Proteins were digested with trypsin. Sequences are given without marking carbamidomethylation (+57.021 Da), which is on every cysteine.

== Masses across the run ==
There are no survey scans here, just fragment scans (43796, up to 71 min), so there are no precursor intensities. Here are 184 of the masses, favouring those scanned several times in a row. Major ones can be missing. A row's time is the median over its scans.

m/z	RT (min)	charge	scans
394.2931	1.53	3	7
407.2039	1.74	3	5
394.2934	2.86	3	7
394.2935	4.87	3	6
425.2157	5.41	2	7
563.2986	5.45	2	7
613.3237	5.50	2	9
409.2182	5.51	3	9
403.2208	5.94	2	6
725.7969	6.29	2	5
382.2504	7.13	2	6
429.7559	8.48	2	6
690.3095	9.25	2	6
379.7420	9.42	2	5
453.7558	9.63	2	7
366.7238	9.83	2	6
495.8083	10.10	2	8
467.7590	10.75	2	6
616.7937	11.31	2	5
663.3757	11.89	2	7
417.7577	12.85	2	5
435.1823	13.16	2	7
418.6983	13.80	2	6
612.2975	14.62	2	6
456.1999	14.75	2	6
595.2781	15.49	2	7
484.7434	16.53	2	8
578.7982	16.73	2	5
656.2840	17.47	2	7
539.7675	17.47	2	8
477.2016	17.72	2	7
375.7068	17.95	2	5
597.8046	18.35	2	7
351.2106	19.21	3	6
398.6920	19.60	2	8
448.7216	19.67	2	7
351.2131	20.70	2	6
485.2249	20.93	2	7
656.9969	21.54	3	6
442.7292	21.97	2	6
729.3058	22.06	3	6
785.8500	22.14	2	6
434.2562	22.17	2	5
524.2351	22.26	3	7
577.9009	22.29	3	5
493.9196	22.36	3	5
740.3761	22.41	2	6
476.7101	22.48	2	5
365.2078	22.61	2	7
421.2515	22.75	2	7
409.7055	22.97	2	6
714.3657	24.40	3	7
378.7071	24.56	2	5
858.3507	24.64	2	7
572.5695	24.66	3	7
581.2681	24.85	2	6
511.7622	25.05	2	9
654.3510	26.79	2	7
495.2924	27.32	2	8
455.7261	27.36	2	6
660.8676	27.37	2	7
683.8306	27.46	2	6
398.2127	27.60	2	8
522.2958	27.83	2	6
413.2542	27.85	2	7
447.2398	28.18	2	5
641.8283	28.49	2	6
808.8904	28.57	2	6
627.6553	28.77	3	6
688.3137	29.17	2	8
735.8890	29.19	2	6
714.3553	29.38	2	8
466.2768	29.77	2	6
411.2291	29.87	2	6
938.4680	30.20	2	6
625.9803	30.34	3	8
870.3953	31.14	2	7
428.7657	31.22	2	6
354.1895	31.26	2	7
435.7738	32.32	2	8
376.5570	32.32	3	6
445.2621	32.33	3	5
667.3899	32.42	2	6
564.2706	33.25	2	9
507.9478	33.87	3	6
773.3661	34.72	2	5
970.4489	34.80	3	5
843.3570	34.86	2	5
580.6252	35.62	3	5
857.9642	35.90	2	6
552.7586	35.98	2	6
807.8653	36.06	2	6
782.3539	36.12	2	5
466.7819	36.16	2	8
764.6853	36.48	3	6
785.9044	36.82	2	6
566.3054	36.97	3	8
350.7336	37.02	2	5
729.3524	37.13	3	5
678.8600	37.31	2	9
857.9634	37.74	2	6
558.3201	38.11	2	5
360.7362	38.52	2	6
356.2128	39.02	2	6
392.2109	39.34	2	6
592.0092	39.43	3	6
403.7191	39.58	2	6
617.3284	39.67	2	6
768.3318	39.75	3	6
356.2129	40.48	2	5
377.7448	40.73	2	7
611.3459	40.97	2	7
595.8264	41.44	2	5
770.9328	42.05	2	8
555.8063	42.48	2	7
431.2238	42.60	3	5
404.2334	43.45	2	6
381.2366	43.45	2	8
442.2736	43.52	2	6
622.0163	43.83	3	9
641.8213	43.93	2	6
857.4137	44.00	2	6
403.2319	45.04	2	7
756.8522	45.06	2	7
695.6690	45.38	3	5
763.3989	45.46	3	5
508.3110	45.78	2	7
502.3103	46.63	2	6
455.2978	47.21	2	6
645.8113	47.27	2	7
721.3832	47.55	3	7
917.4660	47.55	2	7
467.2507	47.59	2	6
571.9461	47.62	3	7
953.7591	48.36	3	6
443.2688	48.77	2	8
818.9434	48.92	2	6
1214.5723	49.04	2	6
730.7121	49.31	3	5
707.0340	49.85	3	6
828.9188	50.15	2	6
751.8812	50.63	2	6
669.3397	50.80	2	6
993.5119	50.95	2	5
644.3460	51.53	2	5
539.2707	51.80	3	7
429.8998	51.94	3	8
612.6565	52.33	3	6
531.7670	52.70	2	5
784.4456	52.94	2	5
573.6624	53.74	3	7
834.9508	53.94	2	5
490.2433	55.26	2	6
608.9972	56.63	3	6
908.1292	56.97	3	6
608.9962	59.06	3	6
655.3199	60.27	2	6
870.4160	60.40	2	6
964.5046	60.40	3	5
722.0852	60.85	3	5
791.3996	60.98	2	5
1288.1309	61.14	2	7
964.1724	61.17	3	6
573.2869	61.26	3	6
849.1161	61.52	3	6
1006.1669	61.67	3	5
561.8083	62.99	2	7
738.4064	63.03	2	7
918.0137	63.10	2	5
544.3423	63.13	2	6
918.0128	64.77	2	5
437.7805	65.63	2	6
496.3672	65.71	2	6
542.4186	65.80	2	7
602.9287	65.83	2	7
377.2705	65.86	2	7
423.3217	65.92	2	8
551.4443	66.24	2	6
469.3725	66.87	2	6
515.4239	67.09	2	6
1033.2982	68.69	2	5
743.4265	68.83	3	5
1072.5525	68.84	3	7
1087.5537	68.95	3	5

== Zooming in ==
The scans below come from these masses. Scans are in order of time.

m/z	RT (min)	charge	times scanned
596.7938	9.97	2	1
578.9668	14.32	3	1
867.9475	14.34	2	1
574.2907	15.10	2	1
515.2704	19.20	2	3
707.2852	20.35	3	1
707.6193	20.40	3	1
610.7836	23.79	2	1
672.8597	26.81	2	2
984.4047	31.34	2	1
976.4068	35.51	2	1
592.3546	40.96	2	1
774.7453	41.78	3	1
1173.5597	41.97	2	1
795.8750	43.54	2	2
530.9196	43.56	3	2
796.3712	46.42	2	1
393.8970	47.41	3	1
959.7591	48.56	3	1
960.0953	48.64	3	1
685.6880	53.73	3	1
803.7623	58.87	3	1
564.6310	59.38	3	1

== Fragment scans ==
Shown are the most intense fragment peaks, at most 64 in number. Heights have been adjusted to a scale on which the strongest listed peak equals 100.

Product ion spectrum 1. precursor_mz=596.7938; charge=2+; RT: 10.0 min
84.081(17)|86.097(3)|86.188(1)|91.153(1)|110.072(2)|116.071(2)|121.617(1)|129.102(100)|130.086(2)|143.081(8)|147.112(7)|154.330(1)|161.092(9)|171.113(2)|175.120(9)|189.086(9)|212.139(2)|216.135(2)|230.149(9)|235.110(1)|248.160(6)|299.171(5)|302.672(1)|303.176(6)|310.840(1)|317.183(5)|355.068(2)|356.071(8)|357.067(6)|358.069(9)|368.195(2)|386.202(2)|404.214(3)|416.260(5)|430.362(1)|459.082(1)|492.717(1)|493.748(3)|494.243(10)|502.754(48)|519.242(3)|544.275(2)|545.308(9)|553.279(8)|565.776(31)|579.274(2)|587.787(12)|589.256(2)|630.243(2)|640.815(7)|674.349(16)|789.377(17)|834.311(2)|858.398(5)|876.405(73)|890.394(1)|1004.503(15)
Peak identities: none made
Candidate: unknown

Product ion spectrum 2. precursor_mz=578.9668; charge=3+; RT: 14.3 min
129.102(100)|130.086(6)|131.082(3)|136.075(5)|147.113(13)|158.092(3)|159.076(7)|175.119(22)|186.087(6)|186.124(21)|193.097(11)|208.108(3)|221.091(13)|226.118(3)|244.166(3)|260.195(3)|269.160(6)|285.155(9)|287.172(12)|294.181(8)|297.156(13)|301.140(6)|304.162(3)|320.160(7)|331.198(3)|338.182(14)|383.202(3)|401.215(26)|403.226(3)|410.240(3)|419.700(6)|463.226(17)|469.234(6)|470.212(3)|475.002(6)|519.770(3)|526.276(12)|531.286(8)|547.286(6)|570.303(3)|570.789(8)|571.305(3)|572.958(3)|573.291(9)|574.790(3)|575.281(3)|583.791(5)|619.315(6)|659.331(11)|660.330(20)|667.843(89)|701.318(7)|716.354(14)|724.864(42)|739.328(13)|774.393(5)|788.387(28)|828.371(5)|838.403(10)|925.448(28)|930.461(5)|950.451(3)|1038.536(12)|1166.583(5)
Peak identities:
| m/z | ion |
|---|---|
| 131.08 | a2 |
| 158.09 | y1-NH3 |
| 159.08 | b2 |
| 175.12 | y1 |
| 186.12 | int. GK |
| 269.16 | b3-H2O |
| 285.16 | b6++ |
| 287.17 | b3 |
| 297.16 | int. PAQ |
| 304.16 | y2 |
| 383.20 | b4-H2O |
| 401.22 | b4 |
| 403.23 | y3 |
| 410.24 | int. PAQL |
| 463.23 | y7++ |
| 519.77 | y8++ |
| 526.28 | y13+++ |
| 531.29 | y4 |
| 572.96 | precursor-H2O+++ |
| 573.29 | precursor-NH3+++ |
| 574.79 | y9-H2O++ |
| 575.28 | y9-NH3++ |
| 583.79 | y9++ |
| 619.32 | y10++ |
| 659.33 | y11-NH3++ |
| 660.33 | y5 |
| 667.84 | y11++ |
| 716.35 | y12-NH3++ |
| 724.86 | y12++ |
| 788.39 | y6 |
| 925.45 | y7 |
| 930.46 | b9-NH3 |
| 1038.54 | y8 |
| 1166.58 | y9 |
Candidate: TGKNPAQLHQEQVER
Estimated confidence: 99%
Other candidates: none found

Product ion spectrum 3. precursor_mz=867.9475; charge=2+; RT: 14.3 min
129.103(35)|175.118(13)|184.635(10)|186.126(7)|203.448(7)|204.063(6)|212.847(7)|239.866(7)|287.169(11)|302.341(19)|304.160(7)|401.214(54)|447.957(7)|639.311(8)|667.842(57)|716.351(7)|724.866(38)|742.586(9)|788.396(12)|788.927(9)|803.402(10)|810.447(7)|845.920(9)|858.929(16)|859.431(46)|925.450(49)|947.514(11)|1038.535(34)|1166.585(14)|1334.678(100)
Same neutral mass as scan 2, at another charge and at about the same time. Recurring here: scan 2's y1, y2, y6, y7, y8, y9, y11++ and y12++.
Peak identities:
| m/z | ion |
|---|---|
| 175.12 | y1 |
| 287.17 | b3 |
| 304.16 | y2 |
| 401.21 | b4 |
| 667.84 | y11++ |
| 716.35 | y12-NH3++ |
| 724.87 | y12++ |
| 788.40 | y6 |
| 788.93 | y13++ |
| 810.45 | b8 |
| 858.93 | precursor-H2O++ |
| 859.43 | precursor-NH3++ |
| 925.45 | y7 |
| 947.51 | b9 |
| 1038.54 | y8 |
| 1166.59 | y9 |
| 1334.68 | y11 |
Candidate: TGKNPAQLHQEQVER
Estimated confidence: 99%
Other candidates: none found

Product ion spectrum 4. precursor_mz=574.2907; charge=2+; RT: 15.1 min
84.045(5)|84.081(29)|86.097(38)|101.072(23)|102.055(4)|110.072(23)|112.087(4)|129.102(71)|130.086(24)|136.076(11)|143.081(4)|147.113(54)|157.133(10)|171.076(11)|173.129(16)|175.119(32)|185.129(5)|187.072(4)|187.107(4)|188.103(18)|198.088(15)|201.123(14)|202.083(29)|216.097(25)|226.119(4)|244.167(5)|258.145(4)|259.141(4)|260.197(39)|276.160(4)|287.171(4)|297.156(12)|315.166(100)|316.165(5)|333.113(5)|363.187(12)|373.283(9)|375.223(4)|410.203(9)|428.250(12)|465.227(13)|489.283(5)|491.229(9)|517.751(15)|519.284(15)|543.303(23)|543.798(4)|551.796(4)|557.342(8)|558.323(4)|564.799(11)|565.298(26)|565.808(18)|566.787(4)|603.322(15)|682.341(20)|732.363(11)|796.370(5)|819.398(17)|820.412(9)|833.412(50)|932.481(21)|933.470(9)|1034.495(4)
Peak identities:
| m/z | ion |
|---|---|
| 84.05 | imm(E-H2O) |
| 84.08 | imm(K-NH3) |
| 86.10 | imm(L/I) |
| 101.07 | imm(Q) |
| 102.06 | imm(E) |
| 110.07 | imm(H) |
| 129.10 | y1-H2O |
| 130.09 | y1-NH3 |
| 136.08 | imm(Y) |
| 147.11 | y1 |
| 173.13 | a2 |
| 201.12 | b2 |
| 258.15 | y2-H2O |
| 363.19 | y3 |
| 410.20 | y7++ |
| 465.23 | y8-H2O++ |
| 517.75 | y9++ |
| 682.34 | y6 |
| 819.40 | y7 |
| 1034.50 | y9 |
Candidate: LSQHYGVSEK
Estimated confidence: 99%
Other candidates: none found

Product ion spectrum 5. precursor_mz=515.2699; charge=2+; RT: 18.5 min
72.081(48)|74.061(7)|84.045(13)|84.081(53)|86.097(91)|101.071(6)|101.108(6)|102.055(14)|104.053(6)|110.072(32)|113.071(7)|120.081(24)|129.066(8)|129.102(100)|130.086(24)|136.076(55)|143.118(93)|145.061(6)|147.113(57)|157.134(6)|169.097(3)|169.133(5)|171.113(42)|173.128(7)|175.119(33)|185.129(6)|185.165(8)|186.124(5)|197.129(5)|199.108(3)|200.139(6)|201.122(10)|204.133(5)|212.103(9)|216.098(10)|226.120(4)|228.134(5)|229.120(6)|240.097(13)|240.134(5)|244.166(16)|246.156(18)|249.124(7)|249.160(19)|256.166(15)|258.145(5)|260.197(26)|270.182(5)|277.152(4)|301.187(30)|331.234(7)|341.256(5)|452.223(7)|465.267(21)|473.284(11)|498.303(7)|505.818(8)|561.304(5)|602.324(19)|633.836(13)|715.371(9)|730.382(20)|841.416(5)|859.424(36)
Peak identities:
| m/z | ion |
|---|---|
| 72.08 | imm(V) |
| 84.05 | imm(E-H2O) |
| 86.10 | imm(L/I) |
| 101.07 | imm(Q) |
| 102.06 | imm(E) |
| 143.12 | a2 |
| 171.11 | b2 |
| 175.12 | y1 |
| 246.16 | y2 |
| 473.28 | y4 |
| 602.32 | y5 |
| 730.38 | y6 |
| 841.42 | y7-H2O |
| 859.42 | y7 |
Candidate: AVEQENLAR
Estimated confidence: 99%
Other candidates: none found

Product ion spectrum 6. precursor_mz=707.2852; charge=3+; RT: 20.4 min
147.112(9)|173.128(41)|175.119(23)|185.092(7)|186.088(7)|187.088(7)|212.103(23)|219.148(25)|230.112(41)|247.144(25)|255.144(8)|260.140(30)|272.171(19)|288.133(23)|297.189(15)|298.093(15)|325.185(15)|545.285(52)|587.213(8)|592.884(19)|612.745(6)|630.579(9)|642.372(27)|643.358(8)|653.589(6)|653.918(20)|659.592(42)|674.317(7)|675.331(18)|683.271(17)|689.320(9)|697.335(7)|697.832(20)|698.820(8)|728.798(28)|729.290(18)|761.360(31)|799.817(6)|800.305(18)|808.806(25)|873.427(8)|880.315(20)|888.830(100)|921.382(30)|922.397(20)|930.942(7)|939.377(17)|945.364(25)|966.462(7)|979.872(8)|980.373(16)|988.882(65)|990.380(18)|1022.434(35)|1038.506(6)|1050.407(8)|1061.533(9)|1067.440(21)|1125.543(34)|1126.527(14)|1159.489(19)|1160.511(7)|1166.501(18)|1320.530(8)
Peak identities:
| m/z | ion |
|---|---|
| 175.12 | y1 |
| 212.10 | b3-H2O |
| 230.11 | b3 |
| 255.14 | y2-NH3 |
| 272.17 | y2 |
| 298.09 | int. CH |
| 325.19 | b4-H2O |
| 545.29 | y4 |
| 630.58 | y14+++ |
| 659.59 | y15+++ |
| 683.27 | y16+++ |
| 728.80 | y11++ |
| 761.36 | y6 |
| 799.82 | y12-H2O++ |
| 800.31 | b7 |
| 808.81 | y12++ |
| 880.32 | y13-NH3++ |
| 888.83 | y13++ |
| 921.38 | y7 |
| 945.36 | y14++ |
| 979.87 | y15-H2O++ |
| 980.37 | y15-NH3++ |
| 988.88 | y15++ |
| 1022.43 | y8 |
| 1159.49 | y9 |
Candidate: AASICCHCHTCTDLCPR isolated at M+1
Estimated confidence: 99%
Other candidates: none found

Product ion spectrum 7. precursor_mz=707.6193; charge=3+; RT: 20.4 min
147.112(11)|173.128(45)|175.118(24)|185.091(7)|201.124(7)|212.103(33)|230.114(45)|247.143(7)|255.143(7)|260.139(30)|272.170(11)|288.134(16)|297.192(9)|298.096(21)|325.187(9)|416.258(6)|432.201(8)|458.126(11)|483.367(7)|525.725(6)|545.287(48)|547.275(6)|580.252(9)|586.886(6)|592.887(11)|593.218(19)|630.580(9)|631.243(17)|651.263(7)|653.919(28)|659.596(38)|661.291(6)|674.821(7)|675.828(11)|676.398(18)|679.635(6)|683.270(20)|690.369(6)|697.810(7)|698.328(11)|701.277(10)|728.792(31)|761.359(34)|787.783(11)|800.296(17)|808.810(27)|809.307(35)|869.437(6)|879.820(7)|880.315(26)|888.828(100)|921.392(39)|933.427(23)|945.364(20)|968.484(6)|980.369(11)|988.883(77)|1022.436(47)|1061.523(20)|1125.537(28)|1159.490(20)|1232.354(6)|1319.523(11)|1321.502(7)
Peak identities:
| m/z | ion |
|---|---|
| 173.13 | int. SI-CO |
| 175.12 | y1 |
| 201.12 | int. SI |
| 212.10 | b3-H2O |
| 230.11 | b3 |
| 255.14 | y2-NH3 |
| 272.17 | y2 |
| 298.10 | int. CH |
| 325.19 | b4-H2O |
| 432.20 | y3 |
| 458.13 | int. CCH |
| 545.29 | y4 |
| 580.25 | y9++ |
| 630.58 | y14+++ |
| 651.26 | y10-H2O++ |
| 659.60 | y15+++ |
| 683.27 | y16+++ |
| 701.28 | precursor-NH3+++ |
| 728.79 | y11++ |
| 761.36 | y6 |
| 787.78 | b13++ |
| 800.30 | y12-NH3++ |
| 808.81 | y12++ |
| 809.31 | y12++ iso1 |
| 879.82 | y13-H2O++ |
| 880.32 | y13-NH3++ |
| 888.83 | y13++ |
| 921.39 | y7 |
| 945.36 | y14++ |
| 980.37 | y15-NH3++ |
| 988.88 | y15++ |
| 1022.44 | y8 |
| 1159.49 | y9 |
| 1319.52 | y10 |
Candidate: AASICCHCHTCTDLCPR isolated at M+2
Estimated confidence: 99%
Other candidates: none found

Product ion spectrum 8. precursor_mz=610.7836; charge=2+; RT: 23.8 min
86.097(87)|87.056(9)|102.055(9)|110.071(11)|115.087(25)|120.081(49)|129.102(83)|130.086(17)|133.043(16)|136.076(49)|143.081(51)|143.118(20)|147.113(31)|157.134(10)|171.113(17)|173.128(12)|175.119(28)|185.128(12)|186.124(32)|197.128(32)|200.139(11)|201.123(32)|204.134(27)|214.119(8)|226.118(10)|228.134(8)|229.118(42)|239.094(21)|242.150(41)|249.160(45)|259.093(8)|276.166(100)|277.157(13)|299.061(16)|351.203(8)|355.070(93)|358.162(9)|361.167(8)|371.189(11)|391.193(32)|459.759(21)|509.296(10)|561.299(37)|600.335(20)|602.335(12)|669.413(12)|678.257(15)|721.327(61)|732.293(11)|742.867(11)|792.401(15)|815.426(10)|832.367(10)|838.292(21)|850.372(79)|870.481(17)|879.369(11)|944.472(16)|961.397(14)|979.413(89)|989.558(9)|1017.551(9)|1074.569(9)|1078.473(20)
Peak identities:
| m/z | ion |
|---|---|
| 86.10 | imm(L/I) |
| 102.06 | imm(E) |
| 115.09 | a2 |
| 133.04 | imm(C(cam)) |
| 143.08 | b2 |
| 143.12 | int. AV-CO |
| 171.11 | int. AV |
| 175.12 | y1 |
| 201.12 | int. VE-CO |
| 229.12 | int. VE |
| 242.15 | b3 |
| 259.09 | int. EE |
| 276.17 | y2 |
| 358.16 | int. VEE |
| 361.17 | y6++ |
| 371.19 | b4 |
| 391.19 | y3 |
| 561.30 | y5 |
| 721.33 | y6 |
| 832.37 | y7-H2O |
| 850.37 | y7 |
| 961.40 | y8-H2O |
| 979.41 | y8 |
| 1078.47 | y9 |
Candidate: AAVEECGIDTR
Estimated confidence: 99%
Other candidates: none found

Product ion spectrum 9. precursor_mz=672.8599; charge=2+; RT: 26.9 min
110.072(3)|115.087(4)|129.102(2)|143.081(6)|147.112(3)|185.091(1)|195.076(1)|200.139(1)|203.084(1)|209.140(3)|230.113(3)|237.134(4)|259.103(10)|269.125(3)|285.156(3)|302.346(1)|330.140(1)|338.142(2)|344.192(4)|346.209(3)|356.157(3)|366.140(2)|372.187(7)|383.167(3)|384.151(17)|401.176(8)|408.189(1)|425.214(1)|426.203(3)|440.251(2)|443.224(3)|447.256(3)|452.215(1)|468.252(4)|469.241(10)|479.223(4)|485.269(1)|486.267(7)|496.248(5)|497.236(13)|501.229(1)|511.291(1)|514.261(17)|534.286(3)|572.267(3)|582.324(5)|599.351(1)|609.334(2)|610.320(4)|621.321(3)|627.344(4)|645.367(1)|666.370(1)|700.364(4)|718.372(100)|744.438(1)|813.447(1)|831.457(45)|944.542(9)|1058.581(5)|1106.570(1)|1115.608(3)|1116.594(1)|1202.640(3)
Peak identities:
| m/z | ion |
|---|---|
| 115.09 | int. AA-CO |
| 129.10 | y1-H2O |
| 143.08 | int. AA |
| 147.11 | y1 |
| 185.09 | int. PS |
| 200.14 | y2-H2O |
| 230.11 | int. TGA |
| 269.13 | b3-H2O |
| 330.14 | int. SQN |
| 346.21 | y4 |
| 383.17 | b4-H2O |
| 384.15 | b4-NH3 |
| 401.18 | b4 |
| 443.22 | int. SQNI |
| 447.26 | y5 |
| 486.27 | a5 |
| 496.25 | b5-H2O |
| 497.24 | b5-NH3 |
| 501.23 | int. PSSTGA |
| 514.26 | b5 |
| 534.29 | y6 |
| 599.35 | a6 |
| 609.33 | b6-H2O |
| 610.32 | b6-NH3 |
| 621.32 | y7 |
| 627.34 | b6 |
| 700.36 | y8-H2O |
| 718.37 | y8 |
| 813.45 | y9-H2O |
| 831.46 | y9 |
| 944.54 | y10 |
| 1058.58 | y11 |
Candidate: ASQNIIPSSTGAAK
Estimated confidence: 99%
Other candidates: none found

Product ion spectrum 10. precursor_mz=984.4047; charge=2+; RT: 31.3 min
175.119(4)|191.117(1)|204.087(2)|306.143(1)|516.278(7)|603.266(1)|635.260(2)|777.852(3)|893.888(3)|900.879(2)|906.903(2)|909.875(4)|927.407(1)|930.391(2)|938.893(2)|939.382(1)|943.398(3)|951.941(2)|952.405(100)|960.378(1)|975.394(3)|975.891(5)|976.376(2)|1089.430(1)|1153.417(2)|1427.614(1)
Peak identities:
| m/z | ion |
|---|---|
| 175.12 | y1 |
| 191.12 | a2 |
| 306.14 | b3 |
| 635.26 | y10++ |
| 927.41 | b8 |
| 952.41 | precursor-CH4SO++ |
| 975.39 | precursor-H2O++ |
| 975.89 | precursor-NH3++ |
| 1153.42 | y9-NH3 |
Candidate: AFSYTEVEECGCM[Oxidation]GRR
Estimated confidence: 90%
Other candidates: none found

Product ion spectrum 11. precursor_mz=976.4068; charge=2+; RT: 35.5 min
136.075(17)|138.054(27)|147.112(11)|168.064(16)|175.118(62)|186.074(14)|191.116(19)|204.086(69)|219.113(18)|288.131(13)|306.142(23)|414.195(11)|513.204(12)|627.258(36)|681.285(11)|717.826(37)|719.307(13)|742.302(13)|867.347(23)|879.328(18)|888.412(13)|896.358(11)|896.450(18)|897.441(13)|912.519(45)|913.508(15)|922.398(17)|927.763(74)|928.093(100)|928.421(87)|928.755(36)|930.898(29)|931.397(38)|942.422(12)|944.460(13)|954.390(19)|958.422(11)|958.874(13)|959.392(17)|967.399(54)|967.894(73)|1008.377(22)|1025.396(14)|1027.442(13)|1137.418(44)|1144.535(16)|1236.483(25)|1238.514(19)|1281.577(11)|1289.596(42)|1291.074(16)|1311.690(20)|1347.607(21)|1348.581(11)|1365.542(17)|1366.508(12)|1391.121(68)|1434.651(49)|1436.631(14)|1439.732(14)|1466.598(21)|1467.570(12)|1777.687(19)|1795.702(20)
Compared with scan 10, the neutral mass is about 16.00 Da lighter. The peaks in common include that scan's b3 and y1. Shifted by that mass, divided by the ion's charge: scan 10's y10++ to 627.26.
Peak identities:
| m/z | ion |
|---|---|
| 136.08 | imm(Y) |
| 175.12 | y1 |
| 191.12 | a2 |
| 219.11 | b2 |
| 288.13 | b3-H2O |
| 306.14 | b3 |
| 513.20 | y8++ |
| 627.26 | y10++ |
| 681.29 | b6-H2O |
| 719.31 | y6-NH3 |
| 742.30 | y12++ |
| 867.35 | y14++ |
| 879.33 | y7-NH3 |
| 896.36 | y7 |
| 967.40 | precursor-H2O++ |
| 967.89 | precursor-NH3++ |
| 1008.38 | y8-NH3 |
| 1025.40 | y8 |
| 1137.42 | y9-NH3 |
| 1236.48 | y10-NH3 |
| 1777.69 | b15 |
Candidate: AFSYTEVEECGCMGRR
Estimated confidence: 90%
Other candidates: none found

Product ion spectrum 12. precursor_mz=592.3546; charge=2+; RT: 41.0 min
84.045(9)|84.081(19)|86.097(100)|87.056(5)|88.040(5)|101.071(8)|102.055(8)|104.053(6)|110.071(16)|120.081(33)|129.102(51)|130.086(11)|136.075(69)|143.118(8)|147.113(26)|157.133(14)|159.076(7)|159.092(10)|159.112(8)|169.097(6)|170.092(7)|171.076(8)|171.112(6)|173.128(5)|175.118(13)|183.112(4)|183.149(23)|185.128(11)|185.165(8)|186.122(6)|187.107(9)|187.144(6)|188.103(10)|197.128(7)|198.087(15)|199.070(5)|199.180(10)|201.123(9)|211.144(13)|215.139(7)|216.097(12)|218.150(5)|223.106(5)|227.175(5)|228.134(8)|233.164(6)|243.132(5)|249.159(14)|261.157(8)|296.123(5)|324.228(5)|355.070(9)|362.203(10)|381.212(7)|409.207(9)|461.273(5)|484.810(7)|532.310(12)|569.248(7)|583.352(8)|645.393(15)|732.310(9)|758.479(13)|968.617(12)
Peak identities:
| m/z | ion |
|---|---|
| 84.05 | imm(Q-NH3) |
| 84.08 | imm(K-NH3) |
| 86.10 | imm(L/I) |
| 87.06 | imm(N) |
| 101.07 | a1 |
| 129.10 | y1-H2O |
| 130.09 | y1-NH3 |
| 147.11 | y1 |
| 188.10 | a2 |
| 198.09 | b2-H2O |
| 199.07 | b2-NH3 |
| 216.10 | b2 |
| 261.16 | y2 |
| 296.12 | b3-NH3 |
| 324.23 | int. PII |
| 362.20 | y3 |
| 409.21 | b4-NH3 |
| 461.27 | y4 |
| 484.81 | y9++ |
| 532.31 | y5 |
| 583.35 | precursor-H2O++ |
| 645.39 | y6 |
| 758.48 | y7 |
| 968.62 | y9 |
Candidate: QSPIIIAVTNK
Estimated confidence: 99%
Other candidates: none found

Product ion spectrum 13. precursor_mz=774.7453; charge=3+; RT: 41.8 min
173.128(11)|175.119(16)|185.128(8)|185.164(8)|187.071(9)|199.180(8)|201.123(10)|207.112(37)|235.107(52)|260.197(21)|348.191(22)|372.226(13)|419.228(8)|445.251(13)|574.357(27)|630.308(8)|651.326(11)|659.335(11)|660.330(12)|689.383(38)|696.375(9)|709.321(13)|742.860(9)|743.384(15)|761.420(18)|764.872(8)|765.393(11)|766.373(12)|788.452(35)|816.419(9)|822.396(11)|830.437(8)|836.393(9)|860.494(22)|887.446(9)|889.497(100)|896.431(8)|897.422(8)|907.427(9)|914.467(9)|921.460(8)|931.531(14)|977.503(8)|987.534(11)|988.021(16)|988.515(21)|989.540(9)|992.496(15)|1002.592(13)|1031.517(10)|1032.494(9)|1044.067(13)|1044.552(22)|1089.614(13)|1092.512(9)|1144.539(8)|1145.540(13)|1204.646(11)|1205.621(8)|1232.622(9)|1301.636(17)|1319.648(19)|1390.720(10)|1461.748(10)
Peak identities:
| m/z | ion |
|---|---|
| 173.13 | int. SI-CO |
| 185.13 | int. AL |
| 187.07 | int. AD |
| 201.12 | int. SI |
| 207.11 | a2 |
| 235.11 | b2 |
| 260.20 | y2 |
| 348.19 | b3 |
| 419.23 | b4 |
| 445.25 | y8++ |
| 574.36 | y5 |
| 651.33 | b13-H2O++ |
| 660.33 | b13++ |
| 689.38 | y6 |
| 696.38 | y20+++ |
| 761.42 | b7 |
| 788.45 | y7 |
| 830.44 | y16++ |
| 860.49 | b8 |
| 889.50 | y8 |
| 931.53 | b9 |
| 987.53 | y19++ |
| 1002.59 | y9 |
| 1031.52 | b20++ |
| 1044.07 | y20++ |
| 1089.61 | y10 |
| 1204.65 | y11 |
| 1232.62 | b12 |
| 1301.64 | b13-H2O |
| 1319.65 | b13 |
| 1390.72 | y13 |
| 1461.75 | y14 |
Candidate: YALADKVVAGEDSITVDGKEIK isolated at M+1
Estimated confidence: 99%
Other candidates: none found

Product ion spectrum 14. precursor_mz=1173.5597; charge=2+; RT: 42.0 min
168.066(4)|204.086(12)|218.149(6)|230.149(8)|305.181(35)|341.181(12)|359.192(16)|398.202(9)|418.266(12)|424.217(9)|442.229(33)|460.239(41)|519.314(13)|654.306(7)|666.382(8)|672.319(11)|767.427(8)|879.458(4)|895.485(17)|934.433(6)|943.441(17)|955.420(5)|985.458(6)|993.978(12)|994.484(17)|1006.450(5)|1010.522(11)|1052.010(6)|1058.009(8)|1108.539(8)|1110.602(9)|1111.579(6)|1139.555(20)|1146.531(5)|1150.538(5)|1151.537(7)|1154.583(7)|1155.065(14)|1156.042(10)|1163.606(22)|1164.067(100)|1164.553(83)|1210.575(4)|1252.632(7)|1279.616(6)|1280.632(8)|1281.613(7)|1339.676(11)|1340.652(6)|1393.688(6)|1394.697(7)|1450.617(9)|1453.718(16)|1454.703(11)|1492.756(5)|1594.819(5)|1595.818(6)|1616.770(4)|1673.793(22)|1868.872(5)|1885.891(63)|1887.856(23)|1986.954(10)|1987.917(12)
Peak identities:
| m/z | ion |
|---|---|
| 218.15 | y2 |
| 230.15 | int. TK |
| 305.18 | y3 |
| 341.18 | b3-H2O |
| 359.19 | b3 |
| 418.27 | y4 |
| 442.23 | b4-H2O |
| 460.24 | b4 |
| 519.31 | y5 |
| 654.31 | b6-H2O |
| 666.38 | y6 |
| 672.32 | b6 |
| 767.43 | y7 |
| 895.49 | y8 |
| 934.43 | y17-H2O++ |
| 943.44 | y17++ |
| 955.42 | b17-H2O++ |
| 985.46 | y18-NH3++ |
| 993.98 | y18++ |
| 994.48 | y18++ iso1 |
| 1006.45 | b9 |
| 1010.52 | y9 |
| 1058.01 | y19++ |
| 1108.54 | y20++ |
| 1139.56 | y10 |
| 1164.07 | precursor-H2O++ |
| 1164.55 | precursor-NH3++ |
| 1252.63 | y11 |
| 1339.68 | y12 |
| 1450.62 | b13 |
| 1453.72 | y13 |
| 1616.77 | y14 |
| 1673.79 | y15 |
| 1868.87 | y17-NH3 |
| 1885.89 | y17 |
| 1986.95 | y18 |
Candidate: ETKTPDGYNSIEDQTFTISAK isolated at M+1
Estimated confidence: 99%
Other candidates: none found

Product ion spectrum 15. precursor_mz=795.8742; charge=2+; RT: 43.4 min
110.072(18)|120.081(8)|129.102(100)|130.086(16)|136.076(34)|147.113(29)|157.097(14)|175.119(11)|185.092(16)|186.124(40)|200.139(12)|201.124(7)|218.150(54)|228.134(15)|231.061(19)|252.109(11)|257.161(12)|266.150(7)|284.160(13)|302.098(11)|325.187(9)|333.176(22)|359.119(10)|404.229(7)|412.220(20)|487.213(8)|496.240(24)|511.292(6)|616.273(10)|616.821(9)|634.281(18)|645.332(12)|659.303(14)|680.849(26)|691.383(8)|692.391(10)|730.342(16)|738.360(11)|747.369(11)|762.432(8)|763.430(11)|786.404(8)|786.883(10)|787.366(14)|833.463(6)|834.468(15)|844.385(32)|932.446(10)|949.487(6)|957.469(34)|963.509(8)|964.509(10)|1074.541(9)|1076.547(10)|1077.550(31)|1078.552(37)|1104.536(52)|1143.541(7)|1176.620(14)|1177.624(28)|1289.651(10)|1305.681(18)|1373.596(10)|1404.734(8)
Peak identities:
| m/z | ion |
|---|---|
| 120.08 | imm(F) |
| 129.10 | y1-H2O |
| 130.09 | y1-NH3 |
| 136.08 | imm(Y) |
| 147.11 | y1 |
| 186.12 | int. GK |
| 200.14 | y2-H2O |
| 201.12 | y2-NH3 |
| 218.15 | y2 |
| 228.13 | int. LN |
| 231.06 | b2 |
| 257.16 | int. AGK |
| 302.10 | b3 |
| 333.18 | y3 |
| 359.12 | b4 |
| 404.23 | int. AGKF |
| 487.21 | b5 |
| 496.24 | y4 |
| 616.27 | b6-H2O |
| 616.82 | y10++ |
| 634.28 | b6 |
| 645.33 | y11++ |
| 659.30 | y5 |
| 680.85 | y12++ |
| 730.34 | y6 |
| 738.36 | y13++ |
| 747.37 | b7 |
| 787.37 | precursor-NH3++ |
| 844.39 | y7 |
| 932.45 | b9 |
| 957.47 | y8 |
| 1104.54 | y9 |
| 1289.65 | y11 |
| 1373.60 | b12 |
Candidate: DDAGKFLNAYYDAK
Estimated confidence: 99%
Other candidates: none found

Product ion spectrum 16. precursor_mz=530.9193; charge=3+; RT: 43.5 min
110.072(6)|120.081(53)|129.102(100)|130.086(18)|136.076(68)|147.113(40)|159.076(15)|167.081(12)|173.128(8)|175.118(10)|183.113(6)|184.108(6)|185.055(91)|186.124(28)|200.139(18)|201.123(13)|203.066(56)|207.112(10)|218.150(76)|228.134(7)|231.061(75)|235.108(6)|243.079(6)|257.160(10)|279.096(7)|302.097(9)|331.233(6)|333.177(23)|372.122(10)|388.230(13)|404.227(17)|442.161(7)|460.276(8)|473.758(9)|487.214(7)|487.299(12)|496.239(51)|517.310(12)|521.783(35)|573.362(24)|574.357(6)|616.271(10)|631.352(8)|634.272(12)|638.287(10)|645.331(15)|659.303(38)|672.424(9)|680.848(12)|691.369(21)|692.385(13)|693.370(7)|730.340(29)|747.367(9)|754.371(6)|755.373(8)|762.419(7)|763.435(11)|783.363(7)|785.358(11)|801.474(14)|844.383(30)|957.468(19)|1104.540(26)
The same neutral mass as scan 15, in a different charge state and at about the same time. Shared peaks include that scan's y4, y5, y6, y7, y8, y9, y11++ and y12++.
Peak identities:
| m/z | ion |
|---|---|
| 120.08 | imm(F) |
| 129.10 | y1-H2O |
| 130.09 | y1-NH3 |
| 136.08 | imm(Y) |
| 147.11 | y1 |
| 186.12 | int. GK |
| 200.14 | y2-H2O |
| 201.12 | y2-NH3 |
| 203.07 | a2 |
| 218.15 | y2 |
| 228.13 | int. LN |
| 231.06 | b2 |
| 235.11 | b5-H2O++ |
| 257.16 | int. AGK |
| 279.10 | int. YD |
| 302.10 | b3 |
| 333.18 | y3 |
| 404.23 | int. AGKF |
| 442.16 | int. YYD |
| 487.21 | b5 |
| 496.24 | y4 |
| 616.27 | b6-H2O |
| 645.33 | y11++ |
| 659.30 | y5 |
| 680.85 | y12++ |
| 730.34 | y6 |
| 747.37 | b7 |
| 844.38 | y7 |
| 957.47 | y8 |
| 1104.54 | y9 |
Candidate: DDAGKFLNAYYDAK
Estimated confidence: 99%
Other candidates: none found
Probably mixed in: QMEVLEAIK (2+, m/z 530.79): y3 331.23, y4 460.28, y5 573.36, y6 672.42, y7 801.47

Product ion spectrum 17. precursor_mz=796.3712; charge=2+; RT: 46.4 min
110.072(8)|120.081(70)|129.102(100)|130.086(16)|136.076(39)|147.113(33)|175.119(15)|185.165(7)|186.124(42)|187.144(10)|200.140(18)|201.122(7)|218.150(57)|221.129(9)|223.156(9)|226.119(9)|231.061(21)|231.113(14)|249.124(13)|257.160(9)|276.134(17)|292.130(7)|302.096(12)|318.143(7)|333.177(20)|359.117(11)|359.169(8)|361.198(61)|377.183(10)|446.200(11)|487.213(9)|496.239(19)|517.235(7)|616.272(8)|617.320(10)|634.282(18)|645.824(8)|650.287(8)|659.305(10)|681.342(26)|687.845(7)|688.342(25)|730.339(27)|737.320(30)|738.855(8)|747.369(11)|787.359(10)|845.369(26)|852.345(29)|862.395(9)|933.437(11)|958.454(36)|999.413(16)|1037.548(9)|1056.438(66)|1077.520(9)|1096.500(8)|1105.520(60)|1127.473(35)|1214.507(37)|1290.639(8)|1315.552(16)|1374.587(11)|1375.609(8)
Compared with scan 16, this peptide measures about 0.99 Da heavier. The peaks in common include that scan's b5, b7, y1, y2, y3, y4, y5 and y6. Shifted by that mass, divided by the ion's charge: that scan's y7 to 845.37, y8 to 958.45, y9 to 1105.52, y11++ to 645.82, y12++ to 681.34.
Peak identities:
| m/z | ion |
|---|---|
| 120.08 | imm(F) |
| 129.10 | y1-H2O |
| 130.09 | y1-NH3 |
| 136.08 | imm(Y) |
| 147.11 | y1 |
| 186.12 | int. GK |
| 200.14 | y2-H2O |
| 201.12 | y2-NH3 |
| 218.15 | y2 |
| 231.06 | b2 |
| 257.16 | int. AGK |
| 302.10 | b3 |
| 333.18 | y3 |
| 359.12 | b4 |
| 487.21 | b5 |
| 496.24 | y4 |
| 616.27 | b6-H2O |
| 634.28 | b6 |
| 645.82 | y11++ |
| 659.31 | y5 |
| 681.34 | y12++ |
| 730.34 | y6 |
| 738.86 | y13++ |
| 747.37 | b7 |
| 787.36 | precursor-H2O++ |
| 845.37 | y7 |
| 862.40 | b8 |
| 933.44 | b9 |
| 958.45 | y8 |
| 1096.50 | b10 |
| 1105.52 | y9 |
| 1290.64 | y11 |
| 1374.59 | b12 |
Candidate: DDAGKFLN[Deamidated]AYYDAK
Estimated confidence: 99%
Other candidates: none found

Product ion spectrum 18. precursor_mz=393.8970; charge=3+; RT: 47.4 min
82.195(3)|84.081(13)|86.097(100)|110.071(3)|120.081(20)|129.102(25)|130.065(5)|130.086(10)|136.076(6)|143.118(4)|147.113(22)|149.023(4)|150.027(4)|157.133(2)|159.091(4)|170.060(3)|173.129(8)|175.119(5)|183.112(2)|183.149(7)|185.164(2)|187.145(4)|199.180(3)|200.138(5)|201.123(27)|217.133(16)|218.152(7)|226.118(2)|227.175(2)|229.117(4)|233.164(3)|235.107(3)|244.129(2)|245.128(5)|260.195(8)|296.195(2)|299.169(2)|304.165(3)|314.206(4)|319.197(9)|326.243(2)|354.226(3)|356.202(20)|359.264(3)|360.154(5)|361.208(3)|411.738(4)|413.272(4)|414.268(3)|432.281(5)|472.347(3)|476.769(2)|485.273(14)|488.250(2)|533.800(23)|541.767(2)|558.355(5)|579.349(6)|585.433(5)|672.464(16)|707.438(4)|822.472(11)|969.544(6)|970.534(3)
Peak identities:
| m/z | ion |
|---|---|
| 84.08 | imm(K-NH3) |
| 86.10 | imm(L/I) |
| 120.08 | imm(F) |
| 129.10 | y1-H2O |
| 130.09 | y1-NH3 |
| 147.11 | y1 |
| 183.15 | a2 |
| 200.14 | y2-H2O |
| 201.12 | y2-NH3 |
| 217.13 | int. PF-CO |
| 218.15 | y2 |
| 244.13 | int. DK |
| 245.13 | int. PF |
| 319.20 | y3 |
| 354.23 | y6++ |
| 356.20 | y9+++ |
| 360.15 | int. PFD |
| 411.74 | y7++ |
| 414.27 | y4-H2O |
| 432.28 | y4 |
| 485.27 | y8++ |
| 488.25 | int. PFDK |
| 533.80 | y9++ |
| 579.35 | y5 |
| 707.44 | y6 |
| 822.47 | y7 |
| 969.54 | y8 |
Candidate: LPFDKFLTAK
Estimated confidence: 50%
Other candidates: LPFDKFITAK 50%
Mass alone cannot separate the I and L versions.

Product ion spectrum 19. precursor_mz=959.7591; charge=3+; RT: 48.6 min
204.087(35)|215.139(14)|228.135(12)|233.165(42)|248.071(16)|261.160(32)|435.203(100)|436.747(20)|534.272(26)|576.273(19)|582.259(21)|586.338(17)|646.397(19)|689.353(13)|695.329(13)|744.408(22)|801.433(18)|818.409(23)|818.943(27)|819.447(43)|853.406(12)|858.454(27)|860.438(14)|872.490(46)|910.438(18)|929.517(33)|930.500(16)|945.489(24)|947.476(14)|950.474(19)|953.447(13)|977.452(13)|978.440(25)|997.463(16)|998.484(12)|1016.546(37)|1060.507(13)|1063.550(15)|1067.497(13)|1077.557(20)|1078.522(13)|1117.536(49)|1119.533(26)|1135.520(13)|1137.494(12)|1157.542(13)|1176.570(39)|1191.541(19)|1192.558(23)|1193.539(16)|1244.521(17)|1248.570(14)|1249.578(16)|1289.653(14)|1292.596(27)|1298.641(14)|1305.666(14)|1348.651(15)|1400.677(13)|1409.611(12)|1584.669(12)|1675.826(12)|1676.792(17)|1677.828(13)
Peak identities:
| m/z | ion |
|---|---|
| 818.41 | y7 |
| 978.44 | y8 |
| 1191.54 | y11 |
| 1193.54 | y21++ |
| 1292.60 | y12 |
| 1584.67 | b13 |
Candidate: KSCDACAQCYLNITGGVCPIVDCSK isolated at M+1
Estimated confidence: 55%
Other candidates: something unlisted 45%

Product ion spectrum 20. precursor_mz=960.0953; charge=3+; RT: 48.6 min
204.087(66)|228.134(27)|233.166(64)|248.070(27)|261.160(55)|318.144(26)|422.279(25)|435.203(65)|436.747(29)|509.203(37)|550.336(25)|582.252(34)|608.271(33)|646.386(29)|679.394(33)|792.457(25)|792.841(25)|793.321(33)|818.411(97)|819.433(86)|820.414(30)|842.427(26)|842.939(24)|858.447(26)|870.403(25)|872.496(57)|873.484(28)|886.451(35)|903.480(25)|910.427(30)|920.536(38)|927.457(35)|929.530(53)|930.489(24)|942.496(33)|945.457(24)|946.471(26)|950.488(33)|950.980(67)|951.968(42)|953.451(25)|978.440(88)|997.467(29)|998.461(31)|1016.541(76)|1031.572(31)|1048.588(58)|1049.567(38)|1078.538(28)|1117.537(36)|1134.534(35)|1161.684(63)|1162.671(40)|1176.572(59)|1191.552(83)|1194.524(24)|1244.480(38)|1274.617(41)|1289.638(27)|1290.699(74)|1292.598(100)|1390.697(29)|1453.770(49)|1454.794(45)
Peak identities:
| m/z | ion |
|---|---|
| 509.20 | y4 |
| 608.27 | y5 |
| 792.84 | b13++ |
| 818.41 | y7 |
| 978.44 | y8 |
| 1134.53 | y10 |
| 1191.55 | y11 |
| 1292.60 | y12 |
Candidate: KSCDACAQCYLNITGGVCPIVDCSK isolated at M+2
Estimated confidence: 85%
Other candidates: something unlisted 15%

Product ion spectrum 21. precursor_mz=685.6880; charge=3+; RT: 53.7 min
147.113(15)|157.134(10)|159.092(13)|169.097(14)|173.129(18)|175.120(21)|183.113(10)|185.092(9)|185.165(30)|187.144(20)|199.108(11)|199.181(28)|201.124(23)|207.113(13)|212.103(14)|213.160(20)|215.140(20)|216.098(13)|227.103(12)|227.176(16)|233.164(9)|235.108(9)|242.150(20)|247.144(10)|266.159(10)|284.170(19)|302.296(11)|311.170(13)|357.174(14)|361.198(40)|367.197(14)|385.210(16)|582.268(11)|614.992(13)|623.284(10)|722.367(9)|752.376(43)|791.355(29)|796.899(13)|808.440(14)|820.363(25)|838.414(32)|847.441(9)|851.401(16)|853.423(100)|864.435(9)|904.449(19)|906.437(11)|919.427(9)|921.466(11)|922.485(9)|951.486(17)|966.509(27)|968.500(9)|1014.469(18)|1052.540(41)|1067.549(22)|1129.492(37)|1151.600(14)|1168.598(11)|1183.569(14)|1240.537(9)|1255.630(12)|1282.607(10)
Peak identities:
| m/z | ion |
|---|---|
| 147.11 | y1 |
| 169.10 | b2 |
| 266.16 | y2-H2O |
| 284.17 | y2 |
| 791.36 | b7 |
| 838.41 | y6 |
| 904.45 | b8 |
| 951.49 | y7 |
| 1052.54 | y8 |
| 1151.60 | y9 |
Candidate: APYTTEQIVTIYDYLHK
Estimated confidence: 99%
Other candidates: none found

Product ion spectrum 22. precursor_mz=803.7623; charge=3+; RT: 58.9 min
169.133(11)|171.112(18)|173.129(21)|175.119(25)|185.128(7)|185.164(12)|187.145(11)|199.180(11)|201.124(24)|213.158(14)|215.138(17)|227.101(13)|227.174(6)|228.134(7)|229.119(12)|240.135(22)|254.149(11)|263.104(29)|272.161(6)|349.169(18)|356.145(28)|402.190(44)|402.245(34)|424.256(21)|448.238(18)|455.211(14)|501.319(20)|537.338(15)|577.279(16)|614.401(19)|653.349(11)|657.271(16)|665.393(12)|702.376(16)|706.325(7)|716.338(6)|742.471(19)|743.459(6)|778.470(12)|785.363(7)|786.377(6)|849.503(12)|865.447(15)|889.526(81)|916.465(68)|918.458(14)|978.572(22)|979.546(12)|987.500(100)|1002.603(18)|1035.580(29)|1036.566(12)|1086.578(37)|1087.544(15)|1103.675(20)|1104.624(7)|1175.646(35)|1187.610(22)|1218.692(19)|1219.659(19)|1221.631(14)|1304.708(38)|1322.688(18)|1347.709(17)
Peak identities:
| m/z | ion |
|---|---|
| 171.11 | b2 |
| 173.13 | int. TV-CO |
| 185.13 | int. IA |
| 185.16 | int. VL-CO |
| 201.12 | int. TV |
| 213.16 | int. VL |
| 227.10 | int. PE |
| 228.13 | b3 |
| 229.12 | int. EV |
| 254.15 | int. GPV |
| 272.16 | int. TVA |
| 349.17 | y3 |
| 356.15 | int. PEE |
| 402.19 | y7++ |
| 424.26 | b5 |
| 448.24 | y4 |
| 455.21 | int. PEEV |
| 537.34 | b6 |
| 577.28 | y5 |
| 657.27 | int. PEEVSD |
| 665.39 | b7 |
| 706.33 | y6 |
| 778.47 | b8 |
| 785.36 | y7-H2O |
| 849.50 | b9 |
| 916.47 | y8 |
| 978.57 | b10 |
| 987.50 | y9 |
| 1035.58 | b11 |
| 1086.58 | y10 |
| 1187.61 | y11 |
| 1304.71 | b13-H2O |
| 1322.69 | b13 |
Candidate: GLGPVLQIAEGWTVALPEEVSDK isolated at M+1
Estimated confidence: 99%
Other candidates: none found

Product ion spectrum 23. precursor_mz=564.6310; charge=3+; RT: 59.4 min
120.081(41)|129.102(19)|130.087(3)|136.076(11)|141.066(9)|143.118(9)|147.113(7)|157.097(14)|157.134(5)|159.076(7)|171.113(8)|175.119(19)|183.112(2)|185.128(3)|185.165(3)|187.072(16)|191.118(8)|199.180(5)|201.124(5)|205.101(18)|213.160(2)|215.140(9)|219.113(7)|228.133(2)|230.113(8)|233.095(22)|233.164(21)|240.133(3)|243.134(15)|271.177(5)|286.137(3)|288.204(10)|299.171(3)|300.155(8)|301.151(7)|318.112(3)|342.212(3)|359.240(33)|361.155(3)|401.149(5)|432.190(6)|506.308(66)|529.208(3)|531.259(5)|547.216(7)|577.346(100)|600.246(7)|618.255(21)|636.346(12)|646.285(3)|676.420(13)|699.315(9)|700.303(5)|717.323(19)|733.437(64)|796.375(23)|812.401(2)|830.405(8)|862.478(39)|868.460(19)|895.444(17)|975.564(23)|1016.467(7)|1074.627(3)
Peak identities: none made
Candidate: not identified

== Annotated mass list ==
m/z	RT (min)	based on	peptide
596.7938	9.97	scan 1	unknown
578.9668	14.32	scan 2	TGKNPAQLHQEQVER
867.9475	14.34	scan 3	TGKNPAQLHQEQVER
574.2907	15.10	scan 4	LSQHYGVSEK
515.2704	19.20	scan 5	AVEQENLAR
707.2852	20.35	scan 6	AASICCHCHTCTDLCPR isolated at M+1
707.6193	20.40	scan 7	AASICCHCHTCTDLCPR isolated at M+2
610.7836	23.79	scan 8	AAVEECGIDTR
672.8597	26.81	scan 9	ASQNIIPSSTGAAK
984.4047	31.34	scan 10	AFSYTEVEECGCM[Oxidation]GRR
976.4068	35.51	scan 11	AFSYTEVEECGCMGRR
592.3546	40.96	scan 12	QSPIIIAVTNK
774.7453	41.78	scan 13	YALADKVVAGEDSITVDGKEIK isolated at M+1
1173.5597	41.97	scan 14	ETKTPDGYNSIEDQTFTISAK isolated at M+1
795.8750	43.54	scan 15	DDAGKFLNAYYDAK
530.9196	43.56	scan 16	DDAGKFLNAYYDAK
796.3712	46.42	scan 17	DDAGKFLN[Deamidated]AYYDAK
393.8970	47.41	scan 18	LPFDKFLTAK (I or L uncertain)
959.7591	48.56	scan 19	KSCDACAQCYLNITGGVCPIVDCSK isolated at M+1 (uncertain)
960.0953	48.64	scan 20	KSCDACAQCYLNITGGVCPIVDCSK isolated at M+2
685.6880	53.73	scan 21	APYTTEQIVTIYDYLHK
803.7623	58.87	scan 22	GLGPVLQIAEGWTVALPEEVSDK isolated at M+1
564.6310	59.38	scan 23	unknown